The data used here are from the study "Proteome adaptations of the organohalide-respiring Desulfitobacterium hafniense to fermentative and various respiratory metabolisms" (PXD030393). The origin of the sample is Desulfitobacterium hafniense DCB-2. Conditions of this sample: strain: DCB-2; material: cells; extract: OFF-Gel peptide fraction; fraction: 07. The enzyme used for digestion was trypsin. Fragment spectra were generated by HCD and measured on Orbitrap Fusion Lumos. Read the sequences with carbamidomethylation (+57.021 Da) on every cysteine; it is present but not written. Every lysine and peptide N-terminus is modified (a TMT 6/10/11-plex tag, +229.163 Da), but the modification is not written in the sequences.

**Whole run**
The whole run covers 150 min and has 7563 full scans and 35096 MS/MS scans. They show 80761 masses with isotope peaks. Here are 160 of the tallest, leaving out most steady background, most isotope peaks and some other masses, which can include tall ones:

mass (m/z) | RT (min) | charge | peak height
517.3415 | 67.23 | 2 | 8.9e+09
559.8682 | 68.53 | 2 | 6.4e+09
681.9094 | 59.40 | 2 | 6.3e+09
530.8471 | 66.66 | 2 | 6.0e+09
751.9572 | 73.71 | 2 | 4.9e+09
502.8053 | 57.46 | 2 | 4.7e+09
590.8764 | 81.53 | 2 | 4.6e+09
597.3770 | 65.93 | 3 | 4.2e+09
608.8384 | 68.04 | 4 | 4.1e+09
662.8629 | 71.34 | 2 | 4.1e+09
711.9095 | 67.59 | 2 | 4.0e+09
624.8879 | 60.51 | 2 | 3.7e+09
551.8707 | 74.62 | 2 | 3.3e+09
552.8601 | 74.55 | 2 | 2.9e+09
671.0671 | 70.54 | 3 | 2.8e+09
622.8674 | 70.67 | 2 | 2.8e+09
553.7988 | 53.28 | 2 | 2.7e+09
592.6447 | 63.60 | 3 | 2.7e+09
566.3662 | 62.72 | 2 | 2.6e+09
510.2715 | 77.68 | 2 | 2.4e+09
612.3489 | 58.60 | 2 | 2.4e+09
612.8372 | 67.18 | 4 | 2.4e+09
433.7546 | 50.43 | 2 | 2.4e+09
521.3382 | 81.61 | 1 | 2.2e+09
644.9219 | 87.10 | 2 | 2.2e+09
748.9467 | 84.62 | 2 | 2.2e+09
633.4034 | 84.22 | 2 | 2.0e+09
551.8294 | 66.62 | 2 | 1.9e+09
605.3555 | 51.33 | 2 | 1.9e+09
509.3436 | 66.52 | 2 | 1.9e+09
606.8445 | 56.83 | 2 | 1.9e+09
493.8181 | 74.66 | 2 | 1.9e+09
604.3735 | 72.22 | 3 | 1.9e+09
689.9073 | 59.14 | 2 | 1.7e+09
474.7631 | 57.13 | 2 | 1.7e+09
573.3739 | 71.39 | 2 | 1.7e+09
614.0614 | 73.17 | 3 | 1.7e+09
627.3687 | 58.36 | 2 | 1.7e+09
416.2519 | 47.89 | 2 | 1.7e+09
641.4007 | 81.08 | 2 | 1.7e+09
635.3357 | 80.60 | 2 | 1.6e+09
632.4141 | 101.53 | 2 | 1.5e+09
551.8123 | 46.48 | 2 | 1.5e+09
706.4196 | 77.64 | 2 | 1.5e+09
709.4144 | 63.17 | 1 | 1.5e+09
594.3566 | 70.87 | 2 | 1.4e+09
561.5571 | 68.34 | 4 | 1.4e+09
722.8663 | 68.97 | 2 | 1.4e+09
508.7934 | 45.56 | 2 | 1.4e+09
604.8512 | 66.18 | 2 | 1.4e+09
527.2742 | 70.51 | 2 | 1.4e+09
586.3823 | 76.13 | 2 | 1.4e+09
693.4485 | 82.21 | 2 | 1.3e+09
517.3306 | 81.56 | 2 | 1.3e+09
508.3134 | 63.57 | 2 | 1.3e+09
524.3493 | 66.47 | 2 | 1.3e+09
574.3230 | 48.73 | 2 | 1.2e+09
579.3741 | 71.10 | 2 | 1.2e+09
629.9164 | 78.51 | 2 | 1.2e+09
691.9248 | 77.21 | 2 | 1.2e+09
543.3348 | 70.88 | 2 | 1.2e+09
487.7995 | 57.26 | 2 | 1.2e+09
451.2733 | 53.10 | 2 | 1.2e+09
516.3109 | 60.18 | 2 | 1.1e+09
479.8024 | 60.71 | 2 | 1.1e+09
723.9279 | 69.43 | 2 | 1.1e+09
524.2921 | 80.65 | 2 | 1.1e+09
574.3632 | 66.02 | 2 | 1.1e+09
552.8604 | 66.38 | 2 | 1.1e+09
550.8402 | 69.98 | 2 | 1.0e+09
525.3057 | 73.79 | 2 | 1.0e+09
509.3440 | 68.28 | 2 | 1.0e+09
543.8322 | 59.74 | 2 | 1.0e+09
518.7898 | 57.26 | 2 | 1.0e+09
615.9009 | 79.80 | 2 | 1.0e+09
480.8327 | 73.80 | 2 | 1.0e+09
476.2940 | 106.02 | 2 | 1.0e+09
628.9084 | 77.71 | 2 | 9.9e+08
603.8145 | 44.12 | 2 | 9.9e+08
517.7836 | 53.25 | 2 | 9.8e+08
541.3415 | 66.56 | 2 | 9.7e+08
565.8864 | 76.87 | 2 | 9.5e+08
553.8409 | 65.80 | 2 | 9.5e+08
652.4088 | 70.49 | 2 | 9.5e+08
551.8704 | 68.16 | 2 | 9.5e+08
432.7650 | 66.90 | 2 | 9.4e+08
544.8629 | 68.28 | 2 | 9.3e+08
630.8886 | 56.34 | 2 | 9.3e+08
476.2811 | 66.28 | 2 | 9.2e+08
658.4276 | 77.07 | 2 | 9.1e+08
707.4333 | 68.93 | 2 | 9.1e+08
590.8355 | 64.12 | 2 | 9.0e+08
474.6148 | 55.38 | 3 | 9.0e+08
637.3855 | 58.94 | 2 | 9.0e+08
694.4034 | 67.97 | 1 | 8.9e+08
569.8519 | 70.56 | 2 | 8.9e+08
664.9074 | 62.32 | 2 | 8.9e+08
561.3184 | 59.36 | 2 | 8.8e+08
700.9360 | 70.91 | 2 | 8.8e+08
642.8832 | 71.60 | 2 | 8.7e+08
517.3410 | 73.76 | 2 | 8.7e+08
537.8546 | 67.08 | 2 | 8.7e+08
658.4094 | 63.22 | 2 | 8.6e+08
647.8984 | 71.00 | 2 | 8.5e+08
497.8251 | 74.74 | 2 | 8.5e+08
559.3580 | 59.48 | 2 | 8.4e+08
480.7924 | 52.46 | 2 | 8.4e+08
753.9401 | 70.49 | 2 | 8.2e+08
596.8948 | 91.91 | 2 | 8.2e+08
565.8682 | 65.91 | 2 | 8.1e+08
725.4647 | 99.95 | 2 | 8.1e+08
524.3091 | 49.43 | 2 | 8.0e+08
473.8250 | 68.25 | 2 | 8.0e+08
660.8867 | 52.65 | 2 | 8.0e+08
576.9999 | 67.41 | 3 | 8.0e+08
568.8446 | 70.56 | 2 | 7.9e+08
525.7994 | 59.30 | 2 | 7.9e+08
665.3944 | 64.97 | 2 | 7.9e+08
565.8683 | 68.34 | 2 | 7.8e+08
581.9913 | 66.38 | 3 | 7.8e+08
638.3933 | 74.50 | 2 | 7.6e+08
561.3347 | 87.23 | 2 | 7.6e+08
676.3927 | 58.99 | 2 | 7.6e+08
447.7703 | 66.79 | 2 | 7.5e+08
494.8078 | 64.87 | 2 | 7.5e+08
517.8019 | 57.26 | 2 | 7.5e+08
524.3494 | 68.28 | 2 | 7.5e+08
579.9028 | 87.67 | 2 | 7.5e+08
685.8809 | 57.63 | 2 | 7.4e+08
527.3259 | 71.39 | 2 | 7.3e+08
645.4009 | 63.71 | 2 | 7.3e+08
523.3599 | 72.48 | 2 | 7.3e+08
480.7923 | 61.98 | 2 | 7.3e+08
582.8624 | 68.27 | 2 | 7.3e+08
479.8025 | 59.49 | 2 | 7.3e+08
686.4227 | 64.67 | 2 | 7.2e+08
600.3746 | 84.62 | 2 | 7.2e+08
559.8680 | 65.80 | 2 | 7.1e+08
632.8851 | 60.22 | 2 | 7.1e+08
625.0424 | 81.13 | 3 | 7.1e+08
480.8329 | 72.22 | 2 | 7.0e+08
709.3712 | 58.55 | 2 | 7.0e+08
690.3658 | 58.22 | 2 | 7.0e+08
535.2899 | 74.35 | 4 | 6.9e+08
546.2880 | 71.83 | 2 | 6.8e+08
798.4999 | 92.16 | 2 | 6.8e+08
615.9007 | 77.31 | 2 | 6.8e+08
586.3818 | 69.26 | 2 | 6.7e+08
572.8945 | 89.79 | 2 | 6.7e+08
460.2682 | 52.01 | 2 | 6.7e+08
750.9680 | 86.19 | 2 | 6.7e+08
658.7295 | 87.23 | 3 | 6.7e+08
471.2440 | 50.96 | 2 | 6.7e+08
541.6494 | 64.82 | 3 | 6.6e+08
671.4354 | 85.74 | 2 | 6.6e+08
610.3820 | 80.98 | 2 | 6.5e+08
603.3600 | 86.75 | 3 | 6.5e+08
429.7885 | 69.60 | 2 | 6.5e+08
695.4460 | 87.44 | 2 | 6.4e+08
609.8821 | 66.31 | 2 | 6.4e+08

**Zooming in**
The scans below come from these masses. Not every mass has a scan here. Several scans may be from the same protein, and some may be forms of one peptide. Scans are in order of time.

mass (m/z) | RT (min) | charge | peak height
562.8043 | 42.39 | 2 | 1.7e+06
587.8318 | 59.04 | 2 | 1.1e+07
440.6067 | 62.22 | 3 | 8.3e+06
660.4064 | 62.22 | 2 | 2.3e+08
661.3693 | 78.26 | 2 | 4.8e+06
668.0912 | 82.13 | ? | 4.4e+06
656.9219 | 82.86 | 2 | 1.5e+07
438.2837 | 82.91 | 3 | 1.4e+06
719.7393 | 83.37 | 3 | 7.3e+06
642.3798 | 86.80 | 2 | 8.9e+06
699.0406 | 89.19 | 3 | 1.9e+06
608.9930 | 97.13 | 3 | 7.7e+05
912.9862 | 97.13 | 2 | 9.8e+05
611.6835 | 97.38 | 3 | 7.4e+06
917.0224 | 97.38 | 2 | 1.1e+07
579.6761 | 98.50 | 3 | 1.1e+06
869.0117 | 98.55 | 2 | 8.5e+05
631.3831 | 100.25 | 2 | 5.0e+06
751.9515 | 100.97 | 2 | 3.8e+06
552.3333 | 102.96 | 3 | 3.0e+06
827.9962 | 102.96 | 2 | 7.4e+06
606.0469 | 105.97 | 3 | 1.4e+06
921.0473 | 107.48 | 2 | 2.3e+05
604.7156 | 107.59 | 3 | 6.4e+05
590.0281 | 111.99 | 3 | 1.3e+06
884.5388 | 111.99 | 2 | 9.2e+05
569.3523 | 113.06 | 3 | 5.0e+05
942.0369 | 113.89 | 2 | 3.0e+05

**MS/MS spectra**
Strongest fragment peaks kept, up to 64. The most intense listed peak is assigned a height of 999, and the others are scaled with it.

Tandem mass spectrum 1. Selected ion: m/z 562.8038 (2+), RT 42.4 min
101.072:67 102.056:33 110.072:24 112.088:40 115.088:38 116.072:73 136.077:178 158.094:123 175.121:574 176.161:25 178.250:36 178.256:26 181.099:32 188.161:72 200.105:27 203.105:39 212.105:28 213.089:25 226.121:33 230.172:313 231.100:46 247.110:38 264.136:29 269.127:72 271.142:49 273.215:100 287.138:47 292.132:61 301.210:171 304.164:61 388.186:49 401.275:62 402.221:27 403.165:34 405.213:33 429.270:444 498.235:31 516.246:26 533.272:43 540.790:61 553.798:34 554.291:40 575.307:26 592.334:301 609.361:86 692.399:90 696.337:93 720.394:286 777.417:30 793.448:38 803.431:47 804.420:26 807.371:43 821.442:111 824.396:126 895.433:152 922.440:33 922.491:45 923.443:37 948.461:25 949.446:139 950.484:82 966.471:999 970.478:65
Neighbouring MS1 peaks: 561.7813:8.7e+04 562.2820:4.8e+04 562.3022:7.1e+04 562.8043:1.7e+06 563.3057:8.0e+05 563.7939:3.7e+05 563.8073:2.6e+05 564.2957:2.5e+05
Ranking:
#1 AQYQTQ[+0.9840]R	very high
Peak identities:
101.072 67 Imm-Q
102.056 33 ?
110.072 24 ?
112.088 40 Imm-R-NH3
115.088 38 ?
116.072 73 ?
136.077 178 Imm-Y
158.094 123 y1-NH3
175.121 574 y1
176.161 25 ?
178.250 36 ?
178.256 26 ?
181.099 32 ?
188.161 72 ?
200.105 27 ?
203.105 39 TQ[+0.9840]-CO internal
212.105 28 ?
213.089 25 TQ[+0.9840]-H2O internal
226.121 33 ?
230.172 313 tag ion
231.100 46 TQ[+0.9840] internal
247.110 38 ?
264.136 29 QY-CO internal
269.127 72 ?
271.142 49 ?
273.215 100 a1
287.138 47 y2-NH3
292.132 61 QY internal
301.210 171 b1
304.164 61 y2
388.186 49 y3-NH3
401.275 62 a2
402.221 27 ?
403.165 34 ?
405.213 33 y3
429.270 444 b2
498.235 31 ?
516.246 26 y4-NH3
533.272 43 y4
540.790 61 ?
553.798 34 precursor-H2O²⁺
554.291 40 precursor-NH3²⁺
575.307 26 b3-NH3
592.334 301 b3
609.361 86 ?
692.399 90 a4
696.337 93 y5
720.394 286 b4
777.417 30 ?
793.448 38 a5
803.431 47 b5-H2O
804.420 26 b5-NH3
807.371 43 y6-NH3
821.442 111 b5
824.396 126 y6
895.433 152 ?
922.440 33 ?
922.491 45 a6
923.443 37 ?
948.461 25 ?
949.446 139 ?
950.484 82 b6
966.471 999 ?
970.478 65 ?

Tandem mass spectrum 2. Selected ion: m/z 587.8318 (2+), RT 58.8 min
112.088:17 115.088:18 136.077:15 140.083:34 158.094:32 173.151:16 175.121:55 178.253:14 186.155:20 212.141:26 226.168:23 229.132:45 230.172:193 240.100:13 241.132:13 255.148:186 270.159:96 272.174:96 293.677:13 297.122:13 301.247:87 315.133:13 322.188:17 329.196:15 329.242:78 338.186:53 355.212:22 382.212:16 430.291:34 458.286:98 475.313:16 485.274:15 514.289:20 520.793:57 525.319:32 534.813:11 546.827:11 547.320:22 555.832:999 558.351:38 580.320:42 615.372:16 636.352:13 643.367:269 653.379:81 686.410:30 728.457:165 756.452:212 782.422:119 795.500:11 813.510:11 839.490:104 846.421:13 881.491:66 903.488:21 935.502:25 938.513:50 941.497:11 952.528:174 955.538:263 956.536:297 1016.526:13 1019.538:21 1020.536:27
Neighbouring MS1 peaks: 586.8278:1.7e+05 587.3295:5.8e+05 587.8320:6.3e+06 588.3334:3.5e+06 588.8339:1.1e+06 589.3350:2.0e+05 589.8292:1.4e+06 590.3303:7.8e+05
Ranking:
#1 VEQGLM[+15.9949]PR	very high
Peak identities:
112.088 17 Imm-R-NH3
115.088 18 ?
136.077 15 ?
140.083 34 ?
158.094 32 y1-NH3
173.151 16 ?
175.121 55 y1
178.253 14 ?
186.155 20 ?
212.141 26 ?
226.168 23 ?
229.132 45 ?
230.172 193 tag ion
240.100 13 ?
241.132 13 ?
255.148 186 y2-NH3
270.159 96 ?
272.174 96 y2
293.677 13 ?
297.122 13 EQG-H2O internal
301.247 87 a1
315.133 13 EQG internal
322.188 17 ?
329.196 15 ?
329.242 78 b1
338.186 53 ?
355.212 22 y3-CH4SO
382.212 16 ?
430.291 34 a2
458.286 98 b2
475.313 16 ?
485.274 15 ?
514.289 20 y4-H2O
520.793 57 ?
525.319 32 y5-CH4SO
534.813 11 ?
546.827 11 ?
547.320 22 ?
555.832 999 precursor-CH4SO²⁺
558.351 38 a3
580.320 42 ?
615.372 16 a4
636.352 13 ?
643.367 269 b4
653.379 81 y6-CH4SO
686.410 30 ?
728.457 165 a5
756.452 212 b5
782.422 119 y7-CH4SO
795.500 11 ?
813.510 11 ?
839.490 104 b6-CH4SO
846.421 13 y7
881.491 66 ?
903.488 21 b6
935.502 25 ?
938.513 50 ?
941.497 11 ?
952.528 174 ?
955.538 263 ?
956.536 297 ?
1016.526 13 ?
1019.538 21 ?
1020.536 27 ?

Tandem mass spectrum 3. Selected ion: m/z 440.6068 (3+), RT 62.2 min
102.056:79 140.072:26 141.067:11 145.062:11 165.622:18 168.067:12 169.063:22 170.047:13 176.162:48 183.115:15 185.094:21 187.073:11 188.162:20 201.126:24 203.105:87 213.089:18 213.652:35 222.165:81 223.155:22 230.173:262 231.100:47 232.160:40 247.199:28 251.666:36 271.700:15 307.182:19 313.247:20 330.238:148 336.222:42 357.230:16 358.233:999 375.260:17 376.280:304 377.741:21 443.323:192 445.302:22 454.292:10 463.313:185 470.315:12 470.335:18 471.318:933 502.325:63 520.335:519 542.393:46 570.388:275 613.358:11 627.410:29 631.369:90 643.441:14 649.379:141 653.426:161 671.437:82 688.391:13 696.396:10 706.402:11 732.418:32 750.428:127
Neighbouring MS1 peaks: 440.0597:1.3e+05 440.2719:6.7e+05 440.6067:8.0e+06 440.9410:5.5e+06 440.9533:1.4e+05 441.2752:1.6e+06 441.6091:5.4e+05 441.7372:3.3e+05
Ranking:
#1 QIVTEGSK	very high
Peak identities:
102.056 79 Imm-E
140.072 26 ?
141.067 11 ?
145.062 11 GS internal
165.622 18 ?
168.067 12 ?
169.063 22 EG-H2O internal
170.047 13 ?
176.162 48 ?
183.115 15 VT-H2O internal
185.094 21 ?
187.073 11 EG internal
188.162 20 ?
201.126 24 VT internal
203.105 87 TE-CO internal
213.089 18 TE-H2O internal
213.652 35 ?
222.165 81 ?
223.155 22 y2-H2O²⁺
230.173 262 tag ion
231.100 47 TE internal
232.160 40 y2²⁺
247.199 28 ?
251.666 36 y3-H2O²⁺
271.700 15 ?
307.182 19 ?
313.247 20 ?
330.238 148 a1
336.222 42 ?
357.230 16 ?
358.233 999 b1
375.260 17 ?
376.280 304 y1
377.741 21 ?
443.323 192 a2
445.302 22 y2-H2O
454.292 10 b2-NH3
463.313 185 y2
470.315 12 ?
470.335 18 ?
471.318 933 b2
502.325 63 y3-H2O
520.335 519 y3
542.393 46 a3
570.388 275 b3
613.358 11 ?
627.410 29 ?
631.369 90 y4-H2O
643.441 14 a4
649.379 141 y4
653.426 161 b4-H2O
671.437 82 b4
688.391 13 ?
696.396 10 ?
706.402 11 ?
732.418 32 y5-H2O
750.428 127 y5

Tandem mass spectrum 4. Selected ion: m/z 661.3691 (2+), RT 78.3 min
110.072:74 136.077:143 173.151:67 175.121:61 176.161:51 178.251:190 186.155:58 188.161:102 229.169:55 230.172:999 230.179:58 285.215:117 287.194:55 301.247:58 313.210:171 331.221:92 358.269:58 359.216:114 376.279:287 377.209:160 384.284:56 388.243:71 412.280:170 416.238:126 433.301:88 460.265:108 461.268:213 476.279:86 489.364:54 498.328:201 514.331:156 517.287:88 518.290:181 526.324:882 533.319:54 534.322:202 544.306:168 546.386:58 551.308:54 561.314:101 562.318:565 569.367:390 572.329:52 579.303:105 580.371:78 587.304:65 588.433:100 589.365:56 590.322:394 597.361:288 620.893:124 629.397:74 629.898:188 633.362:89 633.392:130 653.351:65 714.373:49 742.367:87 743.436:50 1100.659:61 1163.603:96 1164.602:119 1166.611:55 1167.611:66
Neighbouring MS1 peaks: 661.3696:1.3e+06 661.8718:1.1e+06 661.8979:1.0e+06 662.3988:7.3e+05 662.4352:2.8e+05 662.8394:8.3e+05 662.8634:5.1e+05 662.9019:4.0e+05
Ranking:
#1 GEYYFGK	high
Peak identities:
110.072 74 ?
136.077 143 Imm-Y
173.151 67 ?
175.121 61 ?
176.161 51 ?
178.251 190 ?
186.155 58 ?
188.161 102 ?
229.169 55 ?
230.172 999 tag ion
230.179 58 ?
285.215 117 ?
287.194 55 b1
301.247 58 ?
313.210 171 ?
331.221 92 ?
358.269 58 y1-H2O
359.216 114 ?
376.279 287 y1
377.209 160 ?
384.284 56 ?
388.243 71 a2
412.280 170 ?
416.238 126 b2
433.301 88 y2
460.265 108 ?
461.268 213 ?
476.279 86 ?
489.364 54 ?
498.328 201 ?
514.331 156 ?
517.287 88 ?
518.290 181 ?
526.324 882 ?
533.319 54 ?
534.322 202 ?
544.306 168 ?
546.386 58 ?
551.308 54 a3
561.314 101 ?
562.318 565 ?
569.367 390 ?
572.329 52 ?
579.303 105 b3
580.371 78 y3
587.304 65 ?
588.433 100 ?
589.365 56 ?
590.322 394 ?
597.361 288 ?
620.893 124 ?
629.397 74 ?
629.898 188 ?
633.362 89 ?
633.392 130 ?
653.351 65 ?
714.373 49 a4
742.367 87 b4
743.436 50 y4
1100.659 61 ?
1163.603 96 ?
1164.602 119 ?
1166.611 55 ?
1167.611 66 ?

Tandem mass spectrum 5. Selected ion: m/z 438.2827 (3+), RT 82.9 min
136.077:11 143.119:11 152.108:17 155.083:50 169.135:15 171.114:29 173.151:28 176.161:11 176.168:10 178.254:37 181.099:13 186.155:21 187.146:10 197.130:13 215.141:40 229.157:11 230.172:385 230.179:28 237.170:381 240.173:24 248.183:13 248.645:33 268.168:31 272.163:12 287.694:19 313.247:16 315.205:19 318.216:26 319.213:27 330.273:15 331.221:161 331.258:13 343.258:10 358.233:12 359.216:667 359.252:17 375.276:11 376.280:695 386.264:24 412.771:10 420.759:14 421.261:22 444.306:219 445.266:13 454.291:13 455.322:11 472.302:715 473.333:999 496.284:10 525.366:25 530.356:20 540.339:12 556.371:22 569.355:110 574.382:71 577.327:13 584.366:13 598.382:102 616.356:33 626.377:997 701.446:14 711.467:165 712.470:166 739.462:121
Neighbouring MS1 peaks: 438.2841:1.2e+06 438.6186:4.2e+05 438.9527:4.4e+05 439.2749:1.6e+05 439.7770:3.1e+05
Ranking:
#1 EIPGITPK	very high
Peak identities:
136.077 11 ?
143.119 11 GI-CO internal
152.108 17 ?
155.083 50 PG internal
169.135 15 ?
171.114 29 GI internal
173.151 28 ?
176.161 11 ?
176.168 10 ?
178.254 37 ?
181.099 13 ?
186.155 21 ?
187.146 10 IT-CO internal
197.130 13 IT-H2O internal
215.141 40 IT internal
229.157 11 ?
230.172 385 tag ion
230.179 28 ?
237.170 381 y2²⁺
240.173 24 ?
248.183 13 ?
248.645 33 ?
268.168 31 IPG internal
272.163 12 GIT internal
287.694 19 y3²⁺
313.247 16 ?
315.205 19 ?
318.216 26 ?
319.213 27 ?
330.273 15 ?
331.221 161 a1
331.258 13 ?
343.258 10 ?
358.233 12 ?
359.216 667 b1
359.252 17 y1-NH3
375.276 11 ?
376.280 695 y1
386.264 24 ?
412.771 10 ?
420.759 14 ?
421.261 22 ?
444.306 219 a2
445.266 13 ?
454.291 13 b2-H2O
455.322 11 y2-H2O
472.302 715 b2
473.333 999 y2
496.284 10 ?
525.366 25 ?
530.356 20 ?
540.339 12 ?
556.371 22 y3-H2O
569.355 110 b3
574.382 71 y3
577.327 13 ?
584.366 13 ?
598.382 102 a4
616.356 33 ?
626.377 997 b4
701.446 14 ?
711.467 165 a5
712.470 166 ?
739.462 121 b5

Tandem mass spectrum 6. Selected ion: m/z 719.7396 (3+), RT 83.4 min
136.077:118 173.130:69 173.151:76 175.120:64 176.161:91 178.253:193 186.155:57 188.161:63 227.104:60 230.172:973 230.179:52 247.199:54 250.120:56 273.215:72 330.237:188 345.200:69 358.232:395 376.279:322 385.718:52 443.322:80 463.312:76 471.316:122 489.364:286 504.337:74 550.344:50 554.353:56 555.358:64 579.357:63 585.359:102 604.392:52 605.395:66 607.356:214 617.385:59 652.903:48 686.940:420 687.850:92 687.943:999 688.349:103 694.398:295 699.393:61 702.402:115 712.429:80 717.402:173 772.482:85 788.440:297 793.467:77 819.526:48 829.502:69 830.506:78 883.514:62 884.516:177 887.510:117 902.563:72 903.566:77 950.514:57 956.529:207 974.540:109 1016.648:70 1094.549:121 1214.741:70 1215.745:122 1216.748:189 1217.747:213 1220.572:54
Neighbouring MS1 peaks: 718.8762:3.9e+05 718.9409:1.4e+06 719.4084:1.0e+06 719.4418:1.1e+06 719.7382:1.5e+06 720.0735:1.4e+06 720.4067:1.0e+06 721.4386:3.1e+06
Ranking:
#1 VTEGTAVSINYVSGSSK	very high
Peak identities:
136.077 118 Imm-Y
173.130 69 ?
173.151 76 ?
175.120 64 ?
176.161 91 ?
178.253 193 ?
186.155 57 ?
188.161 63 ?
227.104 60 ?
230.172 973 tag ion
230.179 52 ?
247.199 54 ?
250.120 56 ?
273.215 72 ?
330.237 188 ?
345.200 69 ?
358.232 395 ?
376.279 322 y1
385.718 52 ?
443.322 80 ?
463.312 76 y2
471.316 122 ?
489.364 286 ?
504.337 74 ?
550.344 50 y3
554.353 56 ?
555.358 64 ?
579.357 63 ?
585.359 102 ?
604.392 52 ?
605.395 66 ?
607.356 214 ?
617.385 59 ?
652.903 48 ?
686.940 420 ?
687.850 92 ?
687.943 999 ?
688.349 103 ?
694.398 295 y5
699.393 61 b5-H2O
702.402 115 ?
712.429 80 ?
717.402 173 b5
772.482 85 ?
788.440 297 b6
793.467 77 y6
819.526 48 ?
829.502 69 ?
830.506 78 ?
883.514 62 ?
884.516 177 ?
887.510 117 b7
902.563 72 ?
903.566 77 ?
950.514 57 ?
956.529 207 y7
974.540 109 b8
1016.648 70 ?
1094.549 121 ?
1214.741 70 ?
1215.745 122 ?
1216.748 189 ?
1217.747 213 ?
1220.572 54 ?

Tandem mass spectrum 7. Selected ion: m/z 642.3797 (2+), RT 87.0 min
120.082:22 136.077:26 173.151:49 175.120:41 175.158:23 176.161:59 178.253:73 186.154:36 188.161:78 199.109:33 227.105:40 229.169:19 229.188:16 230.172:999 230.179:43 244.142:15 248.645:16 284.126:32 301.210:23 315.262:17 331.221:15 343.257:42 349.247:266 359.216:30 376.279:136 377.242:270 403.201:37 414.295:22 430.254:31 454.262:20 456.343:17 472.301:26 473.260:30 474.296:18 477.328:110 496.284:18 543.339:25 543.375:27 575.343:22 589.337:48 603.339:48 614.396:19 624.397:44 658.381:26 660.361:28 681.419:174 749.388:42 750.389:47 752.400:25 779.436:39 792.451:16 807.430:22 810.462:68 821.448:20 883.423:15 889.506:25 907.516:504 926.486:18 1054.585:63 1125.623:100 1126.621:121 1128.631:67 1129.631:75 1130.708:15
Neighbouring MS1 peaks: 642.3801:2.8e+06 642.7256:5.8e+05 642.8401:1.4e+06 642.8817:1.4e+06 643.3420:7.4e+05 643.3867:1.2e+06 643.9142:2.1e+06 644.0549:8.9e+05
Ranking:
#1 FPEGFTK	very high
Peak identities:
120.082 22 Imm-F
136.077 26 ?
173.151 49 ?
175.120 41 ?
175.158 23 ?
176.161 59 ?
178.253 73 ?
186.154 36 ?
188.161 78 ?
199.109 33 ?
227.105 40 ?
229.169 19 ?
229.188 16 ?
230.172 999 tag ion
230.179 43 ?
244.142 15 ?
248.645 16 ?
284.126 32 PEG internal
301.210 23 ?
315.262 17 ?
331.221 15 ?
343.257 42 ?
349.247 266 a1
359.216 30 ?
376.279 136 y1
377.242 270 b1
403.201 37 ?
414.295 22 ?
430.254 31 ?
454.262 20 y6²⁺
456.343 17 ?
472.301 26 ?
473.260 30 ?
474.296 18 b2
477.328 110 y2
496.284 18 ?
543.339 25 ?
543.375 27 ?
575.343 22 a3
589.337 48 ?
603.339 48 b3
614.396 19 ?
624.397 44 y3
658.381 26 ?
660.361 28 b4
681.419 174 y4
749.388 42 ?
750.389 47 ?
752.400 25 ?
779.436 39 a5
792.451 16 y5-H2O
807.430 22 b5
810.462 68 y5
821.448 20 ?
883.423 15 ?
889.506 25 y6-H2O
907.516 504 y6
926.486 18 ?
1054.585 63 ?
1125.623 100 ?
1126.621 121 ?
1128.631 67 ?
1129.631 75 ?
1130.708 15 ?

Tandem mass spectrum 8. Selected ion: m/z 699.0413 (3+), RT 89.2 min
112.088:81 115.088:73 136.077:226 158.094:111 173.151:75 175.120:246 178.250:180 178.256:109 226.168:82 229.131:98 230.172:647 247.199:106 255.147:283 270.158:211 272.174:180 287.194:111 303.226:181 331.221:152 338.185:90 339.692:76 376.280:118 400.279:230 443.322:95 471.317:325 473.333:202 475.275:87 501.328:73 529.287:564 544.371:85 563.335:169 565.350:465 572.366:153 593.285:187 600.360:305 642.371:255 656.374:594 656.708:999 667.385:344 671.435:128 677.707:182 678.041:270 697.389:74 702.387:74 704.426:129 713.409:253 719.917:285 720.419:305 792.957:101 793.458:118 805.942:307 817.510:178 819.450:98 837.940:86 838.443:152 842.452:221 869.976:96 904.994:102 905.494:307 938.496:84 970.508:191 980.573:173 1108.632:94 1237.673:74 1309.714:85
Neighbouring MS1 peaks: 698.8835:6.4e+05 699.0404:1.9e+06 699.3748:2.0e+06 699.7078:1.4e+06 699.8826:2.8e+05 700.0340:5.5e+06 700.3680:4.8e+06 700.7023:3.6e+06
Ranking: no peptide assigned

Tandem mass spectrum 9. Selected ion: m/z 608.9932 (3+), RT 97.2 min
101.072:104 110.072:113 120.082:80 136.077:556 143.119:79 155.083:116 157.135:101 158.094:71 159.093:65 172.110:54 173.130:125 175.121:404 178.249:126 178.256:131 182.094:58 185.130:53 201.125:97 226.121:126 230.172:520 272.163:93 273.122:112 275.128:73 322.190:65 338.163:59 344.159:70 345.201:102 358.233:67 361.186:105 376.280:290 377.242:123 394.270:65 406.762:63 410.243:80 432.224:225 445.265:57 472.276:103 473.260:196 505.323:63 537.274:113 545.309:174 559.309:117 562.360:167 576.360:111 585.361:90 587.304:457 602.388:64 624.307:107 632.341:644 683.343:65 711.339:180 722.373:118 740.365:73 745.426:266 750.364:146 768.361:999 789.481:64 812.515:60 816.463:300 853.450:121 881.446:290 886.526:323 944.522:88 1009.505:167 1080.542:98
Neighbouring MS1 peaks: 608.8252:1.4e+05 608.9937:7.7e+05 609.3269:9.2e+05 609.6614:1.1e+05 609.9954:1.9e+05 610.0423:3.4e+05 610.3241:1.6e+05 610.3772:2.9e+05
Ranking:
#1 FCSSGLQAISLAADR	very high
Peak identities:
101.072 104 Imm-Q
110.072 113 ?
120.082 80 Imm-F
136.077 556 ?
143.119 79 ?
155.083 116 ?
157.135 101 AI-CO internal
158.094 71 y1-NH3
159.093 65 ?
172.110 54 ?
173.130 125 IS-CO internal
175.121 404 y1
178.249 126 ?
178.256 131 ?
182.094 58 ?
185.130 53 AI internal
201.125 97 IS internal
226.121 126 ?
230.172 520 tag ion
272.163 93 AIS internal
273.122 112 y2-NH3
275.128 73 ?
322.190 65 ?
338.163 59 ?
344.159 70 y3-NH3
345.201 102 ?
358.233 67 ?
361.186 105 y3
376.280 290 ?
377.242 123 b1
394.270 65 ?
406.762 63 ?
410.243 80 ?
432.224 225 y4
445.265 57 ?
472.276 103 ?
473.260 196 ?
505.323 63 ?
537.274 113 b2
545.309 174 y5
559.309 117 ?
562.360 167 ?
576.360 111 ?
585.361 90 ?
587.304 457 ?
602.388 64 ?
624.307 107 b3
632.341 644 y6
683.343 65 a4
711.339 180 b4
722.373 118 ?
740.365 73 a5
745.426 266 y7
750.364 146 ?
768.361 999 b5
789.481 64 ?
812.515 60 ?
816.463 300 y8
853.450 121 a6
881.446 290 b6
886.526 323 ?
944.522 88 y9
1009.505 167 b7
1080.542 98 b8

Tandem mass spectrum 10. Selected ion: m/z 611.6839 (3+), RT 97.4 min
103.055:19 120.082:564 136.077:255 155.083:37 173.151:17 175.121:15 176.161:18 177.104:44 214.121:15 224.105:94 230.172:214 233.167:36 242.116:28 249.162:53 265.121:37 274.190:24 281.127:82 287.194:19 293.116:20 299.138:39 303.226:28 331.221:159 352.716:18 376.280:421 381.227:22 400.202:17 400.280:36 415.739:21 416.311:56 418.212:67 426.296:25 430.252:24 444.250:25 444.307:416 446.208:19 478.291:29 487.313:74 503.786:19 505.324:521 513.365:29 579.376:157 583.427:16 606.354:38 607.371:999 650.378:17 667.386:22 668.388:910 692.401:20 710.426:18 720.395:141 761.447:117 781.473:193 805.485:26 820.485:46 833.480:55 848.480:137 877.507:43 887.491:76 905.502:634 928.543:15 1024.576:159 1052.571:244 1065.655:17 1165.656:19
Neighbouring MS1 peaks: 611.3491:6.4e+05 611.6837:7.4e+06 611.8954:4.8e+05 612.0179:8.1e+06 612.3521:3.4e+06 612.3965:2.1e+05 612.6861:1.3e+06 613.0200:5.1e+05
Ranking:
#1 TLYPGSGFIYEK	very high
Peak identities:
103.055 19 ?
120.082 564 Imm-F
136.077 255 Imm-Y
155.083 37 PG internal
173.151 17 ?
175.121 15 ?
176.161 18 ?
177.104 44 ?
214.121 15 ?
224.105 94 PGS-H2O internal
230.172 214 tag ion
233.167 36 ?
242.116 28 PGS internal
249.162 53 ?
265.121 37 YE-CO internal
274.190 24 ?
281.127 82 ?
287.194 19 ?
293.116 20 YE internal
299.138 39 PGSG internal
303.226 28 a1
331.221 159 b1
352.716 18 ?
376.280 421 y1
381.227 22 ?
400.202 17 ?
400.280 36 ?
415.739 21 ?
416.311 56 a2
418.212 67 ?
426.296 25 b2-H2O
430.252 24 ?
444.250 25 ?
444.307 416 b2
446.208 19 PGSGF internal
478.291 29 ?
487.313 74 y2-H2O
503.786 19 ?
505.324 521 y2
513.365 29 ?
579.376 157 a3
583.427 16 ?
606.354 38 ?
607.371 999 b3
650.378 17 y3-H2O
667.386 22 ?
668.388 910 y3
692.401 20 ?
710.426 18 ?
720.395 141 ?
761.447 117 b5
781.473 193 y4
805.485 26 ?
820.485 46 a6
833.480 55 ?
848.480 137 b6
877.507 43 a7
887.491 76 b7-H2O
905.502 634 b7
928.543 15 y5
1024.576 159 a8
1052.571 244 b8
1065.655 17 ?
1165.656 19 b9

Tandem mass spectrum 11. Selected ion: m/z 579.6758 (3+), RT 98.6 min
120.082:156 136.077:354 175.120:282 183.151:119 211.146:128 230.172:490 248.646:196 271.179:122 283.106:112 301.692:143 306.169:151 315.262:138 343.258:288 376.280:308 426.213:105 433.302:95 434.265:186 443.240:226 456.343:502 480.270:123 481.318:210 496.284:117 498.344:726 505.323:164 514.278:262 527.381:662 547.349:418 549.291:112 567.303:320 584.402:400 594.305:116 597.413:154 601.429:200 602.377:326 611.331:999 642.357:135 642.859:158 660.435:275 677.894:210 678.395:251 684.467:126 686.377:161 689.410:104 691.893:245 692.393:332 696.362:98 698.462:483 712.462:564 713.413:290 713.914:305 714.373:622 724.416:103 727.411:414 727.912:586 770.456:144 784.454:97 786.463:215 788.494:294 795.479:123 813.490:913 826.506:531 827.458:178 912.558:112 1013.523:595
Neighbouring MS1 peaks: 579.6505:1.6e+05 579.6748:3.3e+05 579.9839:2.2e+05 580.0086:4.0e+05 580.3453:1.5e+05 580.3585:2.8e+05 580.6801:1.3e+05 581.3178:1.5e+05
Ranking:
#1 GFLLQYPSPEK	very high
Peak identities:
120.082 156 Imm-F
136.077 354 Imm-Y
175.120 282 ?
183.151 119 ?
211.146 128 ?
230.172 490 tag ion
248.646 196 ?
271.179 122 ?
283.106 112 ?
301.692 143 y3²⁺
306.169 151 ?
315.262 138 ?
343.258 288 ?
376.280 308 y1
426.213 105 ?
433.302 95 ?
434.265 186 b2
443.240 226 ?
456.343 502 ?
480.270 123 ?
481.318 210 ?
496.284 117 ?
498.344 726 ?
505.323 164 y2
514.278 262 ?
527.381 662 ?
547.349 418 b3
549.291 112 ?
567.303 320 ?
584.402 400 ?
594.305 116 ?
597.413 154 ?
601.429 200 ?
602.377 326 y3
611.331 999 ?
642.357 135 ?
642.859 158 ?
660.435 275 b4
677.894 210 ?
678.395 251 ?
684.467 126 ?
686.377 161 ?
689.410 104 y4
691.893 245 ?
692.393 332 ?
696.362 98 ?
698.462 483 ?
712.462 564 ?
713.413 290 ?
713.914 305 ?
714.373 622 ?
724.416 103 ?
727.411 414 ?
727.912 586 ?
770.456 144 ?
784.454 97 ?
786.463 215 y5
788.494 294 b5
795.479 123 ?
813.490 913 ?
826.506 531 ?
827.458 178 ?
912.558 112 ?
1013.523 595 ?

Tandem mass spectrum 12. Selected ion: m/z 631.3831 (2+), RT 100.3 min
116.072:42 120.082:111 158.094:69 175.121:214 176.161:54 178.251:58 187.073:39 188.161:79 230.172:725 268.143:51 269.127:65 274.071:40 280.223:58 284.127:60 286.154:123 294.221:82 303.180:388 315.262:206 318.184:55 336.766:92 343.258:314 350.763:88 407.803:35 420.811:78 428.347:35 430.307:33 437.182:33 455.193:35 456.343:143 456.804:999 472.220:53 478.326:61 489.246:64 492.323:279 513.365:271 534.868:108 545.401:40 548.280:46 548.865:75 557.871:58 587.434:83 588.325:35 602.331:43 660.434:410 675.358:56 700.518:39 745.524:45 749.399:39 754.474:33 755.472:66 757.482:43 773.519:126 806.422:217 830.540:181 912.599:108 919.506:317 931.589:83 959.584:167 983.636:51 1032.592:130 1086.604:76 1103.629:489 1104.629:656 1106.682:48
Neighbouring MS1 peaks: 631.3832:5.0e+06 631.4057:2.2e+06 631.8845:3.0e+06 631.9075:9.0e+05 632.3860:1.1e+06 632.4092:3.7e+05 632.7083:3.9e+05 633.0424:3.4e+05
Ranking:
#1 LLGFIGEQR	very high
Peak identities:
116.072 42 ?
120.082 111 Imm-F
158.094 69 y1-NH3
175.121 214 y1
176.161 54 ?
178.251 58 ?
187.073 39 ?
188.161 79 ?
230.172 725 tag ion
268.143 51 ?
269.127 65 ?
274.071 40 ?
280.223 58 ?
284.127 60 ?
286.154 123 y2-NH3
294.221 82 ?
303.180 388 y2
315.262 206 a1
318.184 55 LGF internal
336.766 92 ?
343.258 314 b1
350.763 88 ?
407.803 35 ?
420.811 78 ?
428.347 35 a2
430.307 33 ?
437.182 33 ?
455.193 35 ?
456.343 143 b2
456.804 999 ?
472.220 53 y4-NH3
478.326 61 ?
489.246 64 y4
492.323 279 ?
513.365 271 b3
534.868 108 ?
545.401 40 ?
548.280 46 ?
548.865 75 ?
557.871 58 ?
587.434 83 ?
588.325 35 ?
602.331 43 y5
660.434 410 b4
675.358 56 ?
700.518 39 ?
745.524 45 a5
749.399 39 y6
754.474 33 ?
755.472 66 ?
757.482 43 ?
773.519 126 b5
806.422 217 y7
830.540 181 b6
912.599 108 ?
919.506 317 y8
931.589 83 a7
959.584 167 b7
983.636 51 ?
1032.592 130 ?
1086.604 76 ?
1103.629 489 ?
1104.629 656 ?
1106.682 48 ?

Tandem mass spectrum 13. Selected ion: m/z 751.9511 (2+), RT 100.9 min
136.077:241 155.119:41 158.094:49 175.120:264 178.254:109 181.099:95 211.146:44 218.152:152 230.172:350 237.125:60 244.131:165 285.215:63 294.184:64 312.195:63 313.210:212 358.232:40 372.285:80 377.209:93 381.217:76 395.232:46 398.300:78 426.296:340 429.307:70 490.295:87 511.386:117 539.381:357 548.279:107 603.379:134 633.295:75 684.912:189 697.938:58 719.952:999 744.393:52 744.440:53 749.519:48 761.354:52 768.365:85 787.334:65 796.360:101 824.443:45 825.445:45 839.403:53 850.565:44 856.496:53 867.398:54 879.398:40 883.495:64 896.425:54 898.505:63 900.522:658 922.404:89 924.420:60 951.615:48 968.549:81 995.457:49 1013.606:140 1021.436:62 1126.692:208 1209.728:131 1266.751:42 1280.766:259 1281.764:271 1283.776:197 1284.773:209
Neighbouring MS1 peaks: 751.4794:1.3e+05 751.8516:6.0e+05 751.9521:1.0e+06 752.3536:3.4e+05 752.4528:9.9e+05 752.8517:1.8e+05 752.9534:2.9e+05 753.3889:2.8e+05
Ranking:
#1 M[+15.9949]LIPLTTLAER	low
Peak identities:
136.077 241 ?
155.119 41 ?
158.094 49 y1-NH3
175.120 264 y1
178.254 109 ?
181.099 95 ?
211.146 44 ?
218.152 152 ?
230.172 350 tag ion
237.125 60 ?
244.131 165 ?
285.215 63 ?
294.184 64 PLT-H2O internal
312.195 63 PLT internal
313.210 212 ?
358.232 40 ?
372.285 80 ?
377.209 93 b1
381.217 76 ?
395.232 46 ?
398.300 78 ?
426.296 340 b2-CH4SO
429.307 70 ?
490.295 87 b2
511.386 117 ?
539.381 357 b3-CH4SO
548.279 107 ?
603.379 134 b3
633.295 75 ?
684.912 189 ?
697.938 58 ?
719.952 999 precursor-CH4SO²⁺
744.393 52 ?
744.440 53 ?
749.519 48 b5-CH4SO
761.354 52 ?
768.365 85 ?
787.334 65 ?
796.360 101 ?
824.443 45 ?
825.445 45 ?
839.403 53 ?
850.565 44 b6-CH4SO
856.496 53 ?
867.398 54 ?
879.398 40 ?
883.495 64 y8-NH3
896.425 54 ?
898.505 63 ?
900.522 658 y8
922.404 89 ?
924.420 60 ?
951.615 48 b7-CH4SO
968.549 81 ?
995.457 49 ?
1013.606 140 y9
1021.436 62 ?
1126.692 208 y10
1209.728 131 ?
1266.751 42 ?
1280.766 259 ?
1281.764 271 ?
1283.776 197 ?
1284.773 209 ?

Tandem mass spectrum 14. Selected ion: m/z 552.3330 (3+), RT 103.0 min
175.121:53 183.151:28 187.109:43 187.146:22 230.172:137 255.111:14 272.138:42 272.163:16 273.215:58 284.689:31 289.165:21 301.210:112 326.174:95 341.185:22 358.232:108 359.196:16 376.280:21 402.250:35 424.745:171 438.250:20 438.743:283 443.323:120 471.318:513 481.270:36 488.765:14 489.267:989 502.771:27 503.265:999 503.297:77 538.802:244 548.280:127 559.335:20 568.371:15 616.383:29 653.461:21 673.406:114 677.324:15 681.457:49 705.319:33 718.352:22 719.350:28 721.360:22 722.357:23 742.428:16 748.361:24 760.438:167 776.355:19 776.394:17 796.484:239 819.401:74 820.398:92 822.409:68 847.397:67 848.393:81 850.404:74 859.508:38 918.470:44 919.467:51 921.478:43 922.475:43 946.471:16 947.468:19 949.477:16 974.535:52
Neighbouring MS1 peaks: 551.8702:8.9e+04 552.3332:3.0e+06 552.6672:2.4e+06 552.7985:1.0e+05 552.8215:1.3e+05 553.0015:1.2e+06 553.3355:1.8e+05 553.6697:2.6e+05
Ranking:
#1 AGLPIDVSGLTINR	very high
Peak identities:
175.121 53 y1
183.151 28 ?
187.109 43 ?
187.146 22 ?
230.172 137 tag ion
255.111 14 ?
272.138 42 y2-NH3
272.163 16 GLT internal
273.215 58 a1
284.689 31 ?
289.165 21 y2
301.210 112 b1
326.174 95 PID internal
341.185 22 ?
358.232 108 b2
359.196 16 SGLT internal
376.280 21 ?
402.250 35 y3
424.745 171 ?
438.250 20 ?
438.743 283 ?
443.323 120 a3
471.318 513 b3
481.270 36 ?
488.765 14 ?
489.267 989 ?
502.771 27 ?
503.265 999 ?
503.297 77 y4
538.802 244 ?
548.280 127 ?
559.335 20 ?
568.371 15 b4
616.383 29 y5
653.461 21 a5
673.406 114 y6
677.324 15 ?
681.457 49 b5
705.319 33 ?
718.352 22 ?
719.350 28 ?
721.360 22 ?
722.357 23 ?
742.428 16 y7-H2O
748.361 24 ?
760.438 167 y7
776.355 19 ?
776.394 17 ?
796.484 239 b6
819.401 74 ?
820.398 92 ?
822.409 68 ?
847.397 67 ?
848.393 81 ?
850.404 74 ?
859.508 38 y8
918.470 44 ?
919.467 51 ?
921.478 43 ?
922.475 43 ?
946.471 16 ?
947.468 19 ?
949.477 16 ?
974.535 52 y9

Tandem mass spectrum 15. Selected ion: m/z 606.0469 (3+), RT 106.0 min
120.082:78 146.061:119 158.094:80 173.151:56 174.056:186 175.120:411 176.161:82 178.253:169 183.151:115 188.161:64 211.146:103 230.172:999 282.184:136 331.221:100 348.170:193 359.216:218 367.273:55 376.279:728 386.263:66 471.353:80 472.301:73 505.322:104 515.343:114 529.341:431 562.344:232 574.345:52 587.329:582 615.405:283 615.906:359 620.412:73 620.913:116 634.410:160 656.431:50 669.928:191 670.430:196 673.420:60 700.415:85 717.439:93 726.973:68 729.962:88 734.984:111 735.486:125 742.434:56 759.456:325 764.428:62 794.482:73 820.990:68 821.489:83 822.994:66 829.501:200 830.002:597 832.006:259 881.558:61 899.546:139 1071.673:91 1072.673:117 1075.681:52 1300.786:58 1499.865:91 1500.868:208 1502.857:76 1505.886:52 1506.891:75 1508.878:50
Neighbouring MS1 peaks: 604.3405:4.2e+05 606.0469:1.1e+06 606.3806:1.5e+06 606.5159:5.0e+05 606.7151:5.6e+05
Ranking:
#1 ELDLKPLALW[+3.9949]R	high
Peak identities:
120.082 78 ?
146.061 119 ?
158.094 80 y1-NH3
173.151 56 ?
174.056 186 ?
175.120 411 y1
176.161 82 ?
178.253 169 ?
183.151 115 ?
188.161 64 ?
211.146 103 ?
230.172 999 tag ion
282.184 136 PLA internal
331.221 100 a1
348.170 193 y2-NH3
359.216 218 b1
367.273 55 ?
376.279 728 ?
386.263 66 ?
471.353 80 ?
472.301 73 b2
505.322 104 ?
515.343 114 ?
529.341 431 b5²⁺
562.344 232 ?
574.345 52 ?
587.329 582 b3
615.405 283 y8²⁺
615.906 359 y8²⁺ iso1
620.412 73 ?
620.913 116 ?
634.410 160 b7²⁺
656.431 50 ?
669.928 191 b8²⁺
670.430 196 b8²⁺ iso1
673.420 60 ?
700.415 85 b4
717.439 93 ?
726.973 68 ?
729.962 88 ?
734.984 111 ?
735.486 125 ?
742.434 56 y6-NH3
759.456 325 y6
764.428 62 ?
794.482 73 ?
820.990 68 ?
821.489 83 ?
822.994 66 ?
829.501 200 ?
830.002 597 ?
832.006 259 ?
881.558 61 ?
899.546 139 ?
1071.673 91 ?
1072.673 117 ?
1075.681 52 ?
1300.786 58 ?
1499.865 91 ?
1500.868 208 ?
1502.857 76 ?
1505.886 52 ?
1506.891 75 ?
1508.878 50 ?

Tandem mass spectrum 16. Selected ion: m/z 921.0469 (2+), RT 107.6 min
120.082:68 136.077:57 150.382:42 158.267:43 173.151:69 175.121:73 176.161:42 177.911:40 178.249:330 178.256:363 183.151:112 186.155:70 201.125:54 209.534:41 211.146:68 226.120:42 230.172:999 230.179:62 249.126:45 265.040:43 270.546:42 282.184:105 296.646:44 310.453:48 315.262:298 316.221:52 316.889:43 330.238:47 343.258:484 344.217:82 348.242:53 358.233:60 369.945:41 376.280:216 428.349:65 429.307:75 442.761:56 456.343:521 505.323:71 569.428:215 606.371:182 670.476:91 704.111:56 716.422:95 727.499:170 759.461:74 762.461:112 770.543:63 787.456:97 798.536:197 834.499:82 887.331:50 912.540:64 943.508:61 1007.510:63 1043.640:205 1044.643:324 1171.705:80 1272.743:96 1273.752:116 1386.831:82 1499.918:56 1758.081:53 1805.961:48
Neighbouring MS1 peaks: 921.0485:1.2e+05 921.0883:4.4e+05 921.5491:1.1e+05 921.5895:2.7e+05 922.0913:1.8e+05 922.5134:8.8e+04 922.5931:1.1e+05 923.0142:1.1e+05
Ranking: unknown

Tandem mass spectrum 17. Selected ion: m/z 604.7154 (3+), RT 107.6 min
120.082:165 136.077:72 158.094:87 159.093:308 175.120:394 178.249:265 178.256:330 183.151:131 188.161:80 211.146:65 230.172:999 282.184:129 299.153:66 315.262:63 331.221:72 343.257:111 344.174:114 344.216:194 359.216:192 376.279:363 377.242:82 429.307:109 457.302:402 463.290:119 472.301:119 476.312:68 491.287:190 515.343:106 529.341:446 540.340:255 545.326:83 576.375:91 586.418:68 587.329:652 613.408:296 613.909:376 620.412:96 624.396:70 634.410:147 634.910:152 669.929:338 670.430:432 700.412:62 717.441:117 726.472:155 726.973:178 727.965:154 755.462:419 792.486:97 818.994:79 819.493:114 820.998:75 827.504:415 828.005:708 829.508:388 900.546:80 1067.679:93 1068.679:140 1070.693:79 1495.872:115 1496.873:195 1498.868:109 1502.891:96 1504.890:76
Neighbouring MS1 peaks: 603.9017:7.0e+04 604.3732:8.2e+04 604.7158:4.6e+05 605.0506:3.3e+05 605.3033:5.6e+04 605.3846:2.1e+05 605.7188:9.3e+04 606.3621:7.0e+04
Compared with scan 15, this peptide measures about 3.99 Da lighter. The peaks in common include scan 15's b1, b2, b3, b4, b5²⁺, b7²⁺, b8²⁺ and y1. Moved by the same mass, divided by the ion's charge: that scan's y6 to 755.462, y8²⁺ to 613.408.
Ranking:
#1 ELDLKPLALWR	very high
Peak identities:
120.082 165 ?
136.077 72 ?
158.094 87 y1-NH3
159.093 308 Imm-W
175.120 394 y1
178.249 265 ?
178.256 330 ?
183.151 131 ?
188.161 80 ?
211.146 65 ?
230.172 999 tag ion
282.184 129 PLA internal
299.153 66 ?
315.262 63 ?
331.221 72 a1
343.257 111 ?
344.174 114 y2-NH3
344.216 194 ?
359.216 192 b1
376.279 363 ?
377.242 82 ?
429.307 109 ?
457.302 402 ?
463.290 119 ?
472.301 119 b2
476.312 68 ?
491.287 190 ?
515.343 106 ?
529.341 446 b5²⁺
540.340 255 ?
545.326 83 y4
576.375 91 ?
586.418 68 ?
587.329 652 b3
613.408 296 y8²⁺
613.909 376 y8²⁺ iso1
620.412 96 ?
624.396 70 ?
634.410 147 b7²⁺
634.910 152 b7²⁺ iso1
669.929 338 b8²⁺
670.430 432 b8²⁺ iso1
700.412 62 b4
717.441 117 ?
726.472 155 b9²⁺
726.973 178 b9²⁺ iso1
727.965 154 ?
755.462 419 y6
792.486 97 ?
818.994 79 ?
819.493 114 ?
820.998 75 ?
827.504 415 ?
828.005 708 ?
829.508 388 ?
900.546 80 ?
1067.679 93 ?
1068.679 140 ?
1070.693 79 ?
1495.872 115 ?
1496.873 195 ?
1498.868 109 ?
1502.891 96 ?
1504.890 76 ?

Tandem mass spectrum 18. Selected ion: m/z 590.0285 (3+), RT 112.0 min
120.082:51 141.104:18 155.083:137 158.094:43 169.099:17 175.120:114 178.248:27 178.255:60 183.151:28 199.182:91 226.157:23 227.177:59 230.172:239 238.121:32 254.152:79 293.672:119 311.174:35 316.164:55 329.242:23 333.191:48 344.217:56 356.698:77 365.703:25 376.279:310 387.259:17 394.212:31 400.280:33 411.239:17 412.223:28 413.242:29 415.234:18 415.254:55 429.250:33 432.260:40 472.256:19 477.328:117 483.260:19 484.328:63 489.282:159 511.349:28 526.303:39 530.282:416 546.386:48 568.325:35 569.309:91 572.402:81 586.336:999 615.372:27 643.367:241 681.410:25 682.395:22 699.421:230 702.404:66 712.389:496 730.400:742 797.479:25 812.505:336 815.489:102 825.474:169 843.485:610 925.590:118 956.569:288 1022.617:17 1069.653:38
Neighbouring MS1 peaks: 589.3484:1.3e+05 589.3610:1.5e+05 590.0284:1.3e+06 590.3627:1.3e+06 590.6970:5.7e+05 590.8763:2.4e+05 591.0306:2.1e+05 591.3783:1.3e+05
Ranking:
#1 NADLSIIILPGVGTR	very high
Peak identities:
120.082 51 ?
141.104 18 ?
155.083 137 PG internal
158.094 43 y1-NH3
169.099 17 ?
175.120 114 y1
178.248 27 ?
178.255 60 ?
183.151 28 ?
199.182 91 II-CO internal
226.157 23 ?
227.177 59 II internal
230.172 239 tag ion
238.121 32 ?
254.152 79 PGV internal
293.672 119 y6²⁺
311.174 35 PGVG internal
316.164 55 y3-NH3
329.242 23 ?
333.191 48 y3
344.217 56 b1
356.698 77 ?
365.703 25 ?
376.279 310 ?
387.259 17 a2
394.212 31 ?
400.280 33 ?
411.239 17 ?
412.223 28 PGVGT internal
413.242 29 ?
415.234 18 y4-NH3
415.254 55 b2
429.250 33 ?
432.260 40 y4
472.256 19 y5-NH3
477.328 117 ?
483.260 19 ?
484.328 63 ?
489.282 159 y5
511.349 28 ?
526.303 39 ?
530.282 416 b3
546.386 48 ?
568.325 35 y6-H2O
569.309 91 y6-NH3
572.402 81 ?
586.336 999 y6
615.372 27 a4
643.367 241 b4
681.410 25 y7-H2O
682.395 22 y7-NH3
699.421 230 y7
702.404 66 a5
712.389 496 b5-H2O
730.400 742 b5
797.479 25 ?
812.505 336 y8
815.489 102 a6
825.474 169 b6-H2O
843.485 610 b6
925.590 118 y9
956.569 288 b7
1022.617 17 ?
1069.653 38 b8

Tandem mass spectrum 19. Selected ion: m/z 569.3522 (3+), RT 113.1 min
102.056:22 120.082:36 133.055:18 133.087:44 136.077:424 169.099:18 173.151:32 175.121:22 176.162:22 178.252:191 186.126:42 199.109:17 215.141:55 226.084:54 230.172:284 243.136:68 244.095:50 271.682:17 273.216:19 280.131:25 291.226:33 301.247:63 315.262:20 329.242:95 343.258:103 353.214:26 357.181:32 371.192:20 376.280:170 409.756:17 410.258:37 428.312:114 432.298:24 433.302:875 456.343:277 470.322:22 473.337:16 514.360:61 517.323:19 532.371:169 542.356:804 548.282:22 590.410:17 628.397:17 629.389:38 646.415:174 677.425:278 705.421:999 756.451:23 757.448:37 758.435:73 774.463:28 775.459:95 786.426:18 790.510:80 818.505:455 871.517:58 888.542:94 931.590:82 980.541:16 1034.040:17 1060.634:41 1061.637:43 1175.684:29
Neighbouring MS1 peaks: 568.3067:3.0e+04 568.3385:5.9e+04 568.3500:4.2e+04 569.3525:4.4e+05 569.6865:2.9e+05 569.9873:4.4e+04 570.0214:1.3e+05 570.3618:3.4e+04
Ranking:
#1 VVNYILENVGK	very high
Peak identities:
102.056 22 Imm-E
120.082 36 ?
133.055 18 ?
133.087 44 ?
136.077 424 Imm-Y
169.099 18 ?
173.151 32 ?
175.121 22 ?
176.162 22 ?
178.252 191 ?
186.126 42 ?
199.109 17 ?
215.141 55 LE-CO internal
226.084 54 EN-H2O internal
230.172 284 tag ion
243.136 68 LE internal
244.095 50 EN internal
271.682 17 ?
273.216 19 ?
280.131 25 ?
291.226 33 ?
301.247 63 a1
315.262 20 ?
329.242 95 b1
343.258 103 ?
353.214 26 ?
357.181 32 LEN internal
371.192 20 ?
376.280 170 y1
409.756 17 ?
410.258 37 ?
428.312 114 b2
432.298 24 ?
433.302 875 y2
456.343 277 ?
470.322 22 ?
473.337 16 ?
514.360 61 a3
517.323 19 ?
532.371 169 y3
542.356 804 b3
548.282 22 ?
590.410 17 ?
628.397 17 ?
629.389 38 y4-NH3
646.415 174 y4
677.425 278 a4
705.421 999 b4
756.451 23 ?
757.448 37 y5-H2O
758.435 73 y5-NH3
774.463 28 ?
775.459 95 y5
786.426 18 ?
790.510 80 a5
818.505 455 b5
871.517 58 y6-NH3
888.542 94 y6
931.590 82 b6
980.541 16 ?
1034.040 17 ?
1060.634 41 b7
1061.637 43 b7 iso1
1175.684 29 ?

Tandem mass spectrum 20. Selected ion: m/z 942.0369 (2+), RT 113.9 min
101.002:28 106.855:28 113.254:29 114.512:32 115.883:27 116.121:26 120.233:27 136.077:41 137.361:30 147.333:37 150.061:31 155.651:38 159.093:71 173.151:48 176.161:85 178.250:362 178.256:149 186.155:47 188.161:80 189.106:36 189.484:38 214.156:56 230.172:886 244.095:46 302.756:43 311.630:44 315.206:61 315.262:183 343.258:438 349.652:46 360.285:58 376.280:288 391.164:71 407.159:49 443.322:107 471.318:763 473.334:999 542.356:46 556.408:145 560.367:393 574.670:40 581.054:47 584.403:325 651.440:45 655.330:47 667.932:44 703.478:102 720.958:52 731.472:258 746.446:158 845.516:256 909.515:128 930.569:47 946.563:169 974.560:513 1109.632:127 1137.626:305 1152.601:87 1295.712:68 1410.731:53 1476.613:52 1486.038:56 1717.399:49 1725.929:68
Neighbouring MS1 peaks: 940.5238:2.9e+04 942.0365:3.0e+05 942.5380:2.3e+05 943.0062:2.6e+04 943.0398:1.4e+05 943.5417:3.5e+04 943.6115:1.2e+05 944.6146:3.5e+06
Ranking:
#1 LQLFNEYWSPK	very high
Peak identities:
101.002 28 ?
106.855 28 ?
113.254 29 ?
114.512 32 ?
115.883 27 ?
116.121 26 ?
120.233 27 ?
136.077 41 Imm-Y
137.361 30 ?
147.333 37 ?
150.061 31 ?
155.651 38 ?
159.093 71 Imm-W
173.151 48 ?
176.161 85 ?
178.250 362 ?
178.256 149 ?
186.155 47 ?
188.161 80 ?
189.106 36 ?
189.484 38 ?
214.156 56 ?
230.172 886 tag ion
244.095 46 NE internal
302.756 43 ?
311.630 44 ?
315.206 61 ?
315.262 183 a1
343.258 438 b1
349.652 46 ?
360.285 58 ?
376.280 288 y1
391.164 71 FNE internal
407.159 49 NEY internal
443.322 107 a2
471.318 763 b2
473.334 999 y2
542.356 46 y3-H2O
556.408 145 a3
560.367 393 y3
574.670 40 ?
581.054 47 ?
584.403 325 b3
651.440 45 ?
655.330 47 ?
667.932 44 ?
703.478 102 a4
720.958 52 ?
731.472 258 b4
746.446 158 y4
845.516 256 b5
909.515 128 y5
930.569 47 ?
946.563 169 a6
974.560 513 b6
1109.632 127 a7
1137.626 305 b7
1152.601 87 y7
1295.712 68 ?
1410.731 53 b9
1476.613 52 ?
1486.038 56 ?
1717.399 49 ?
1725.929 68 ?

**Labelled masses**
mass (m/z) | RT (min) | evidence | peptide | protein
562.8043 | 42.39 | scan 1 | AQYQTQ[+0.9840]R | YlqD protein (B8FVZ3)
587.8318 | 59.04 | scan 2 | VEQGLM[+15.9949]PR | 4Fe-4S ferredoxin iron-sulfur binding domain protein (B8FQ27)
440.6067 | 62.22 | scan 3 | QIVTEGSK | YlqD protein (B8FVZ3)
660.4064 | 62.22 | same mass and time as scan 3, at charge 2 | QIVTEGSK | YlqD protein (B8FVZ3)
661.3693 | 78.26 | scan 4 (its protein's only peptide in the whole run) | GEYYFGK | DUF4491 domain-containing protein (B8FP53) (rests on one peptide)
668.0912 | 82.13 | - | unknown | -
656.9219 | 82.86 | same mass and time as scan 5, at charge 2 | EIPGITPK | 4Fe-4S ferredoxin iron-sulfur binding domain protein (B8FQ27)
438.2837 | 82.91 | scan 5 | EIPGITPK | 4Fe-4S ferredoxin iron-sulfur binding domain protein (B8FQ27)
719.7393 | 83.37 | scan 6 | VTEGTAVSINYVSGSSK | Purine operon repressor, PurR (B8FY53)
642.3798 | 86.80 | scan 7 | FPEGFTK | Peptidase U32 (B8G0M8)
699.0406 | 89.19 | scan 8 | unknown | -
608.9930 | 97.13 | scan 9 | FCSSGLQAISLAADR | Acetyl-CoA acetyltransferase (B8FWN4)
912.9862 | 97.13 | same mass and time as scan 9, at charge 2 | FCSSGLQAISLAADR | Acetyl-CoA acetyltransferase (B8FWN4)
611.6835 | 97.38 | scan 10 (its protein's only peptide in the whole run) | TLYPGSGFIYEK | Histone deacetylase superfamily (B8FWE7) (rests on one peptide)
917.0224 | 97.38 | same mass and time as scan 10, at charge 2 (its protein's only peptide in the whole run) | TLYPGSGFIYEK | Histone deacetylase superfamily (B8FWE7) (rests on one peptide)
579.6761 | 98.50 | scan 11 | GFLLQYPSPEK | ACT domain-containing protein (B8G091)
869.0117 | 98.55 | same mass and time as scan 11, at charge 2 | GFLLQYPSPEK | ACT domain-containing protein (B8G091)
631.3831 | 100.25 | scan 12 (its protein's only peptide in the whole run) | LLGFIGEQR | Dehalogenase (B8FVZ0) (rests on one peptide)
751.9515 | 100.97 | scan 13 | M[+15.9949]LIPLTTLAER (uncertain) | Purine operon repressor, PurR (B8FY53), if the peptide is right
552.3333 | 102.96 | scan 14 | AGLPIDVSGLTINR | Acetyl-CoA acetyltransferase (B8FWN4)
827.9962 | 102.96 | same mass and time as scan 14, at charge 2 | AGLPIDVSGLTINR | Acetyl-CoA acetyltransferase (B8FWN4)
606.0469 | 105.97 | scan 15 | ELDLKPLALW[+3.9949]R | Acetyl-CoA acetyltransferase (B8FWN4)
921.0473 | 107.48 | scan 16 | unknown | -
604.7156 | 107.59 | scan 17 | ELDLKPLALWR | Acetyl-CoA acetyltransferase (B8FWN4)
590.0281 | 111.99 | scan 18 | NADLSIIILPGVGTR | Dhaf_1245
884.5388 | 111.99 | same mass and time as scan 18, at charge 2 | NADLSIIILPGVGTR | Dhaf_1245
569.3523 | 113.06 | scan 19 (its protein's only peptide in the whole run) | VVNYILENVGK | ATPase (B8G0D2) (rests on one peptide)
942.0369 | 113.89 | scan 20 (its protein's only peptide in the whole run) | LQLFNEYWSPK | Cupin 2 conserved barrel domain protein (B8FXS9) (rests on one peptide)

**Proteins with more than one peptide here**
- Scans 1 and 3: 2 peptides of YlqD protein (Dhaf_0715, B8FVZ3). These scans cover residues 14-21 and 75-81 of its 136 residues.
- Scans 2 and 5: 2 peptides of 4Fe-4S ferredoxin iron-sulfur binding domain protein (Dhaf_3470, B8FQ27). These scans cover residues 123-130 and 157-164 of its 182 residues.
- Scans 9, 14, 15 and 17: 3 peptides of Acetyl-CoA acetyltransferase (Dhaf_4531, B8FWN4). These scans cover residues 76-104 and 258-268 of its 384 residues.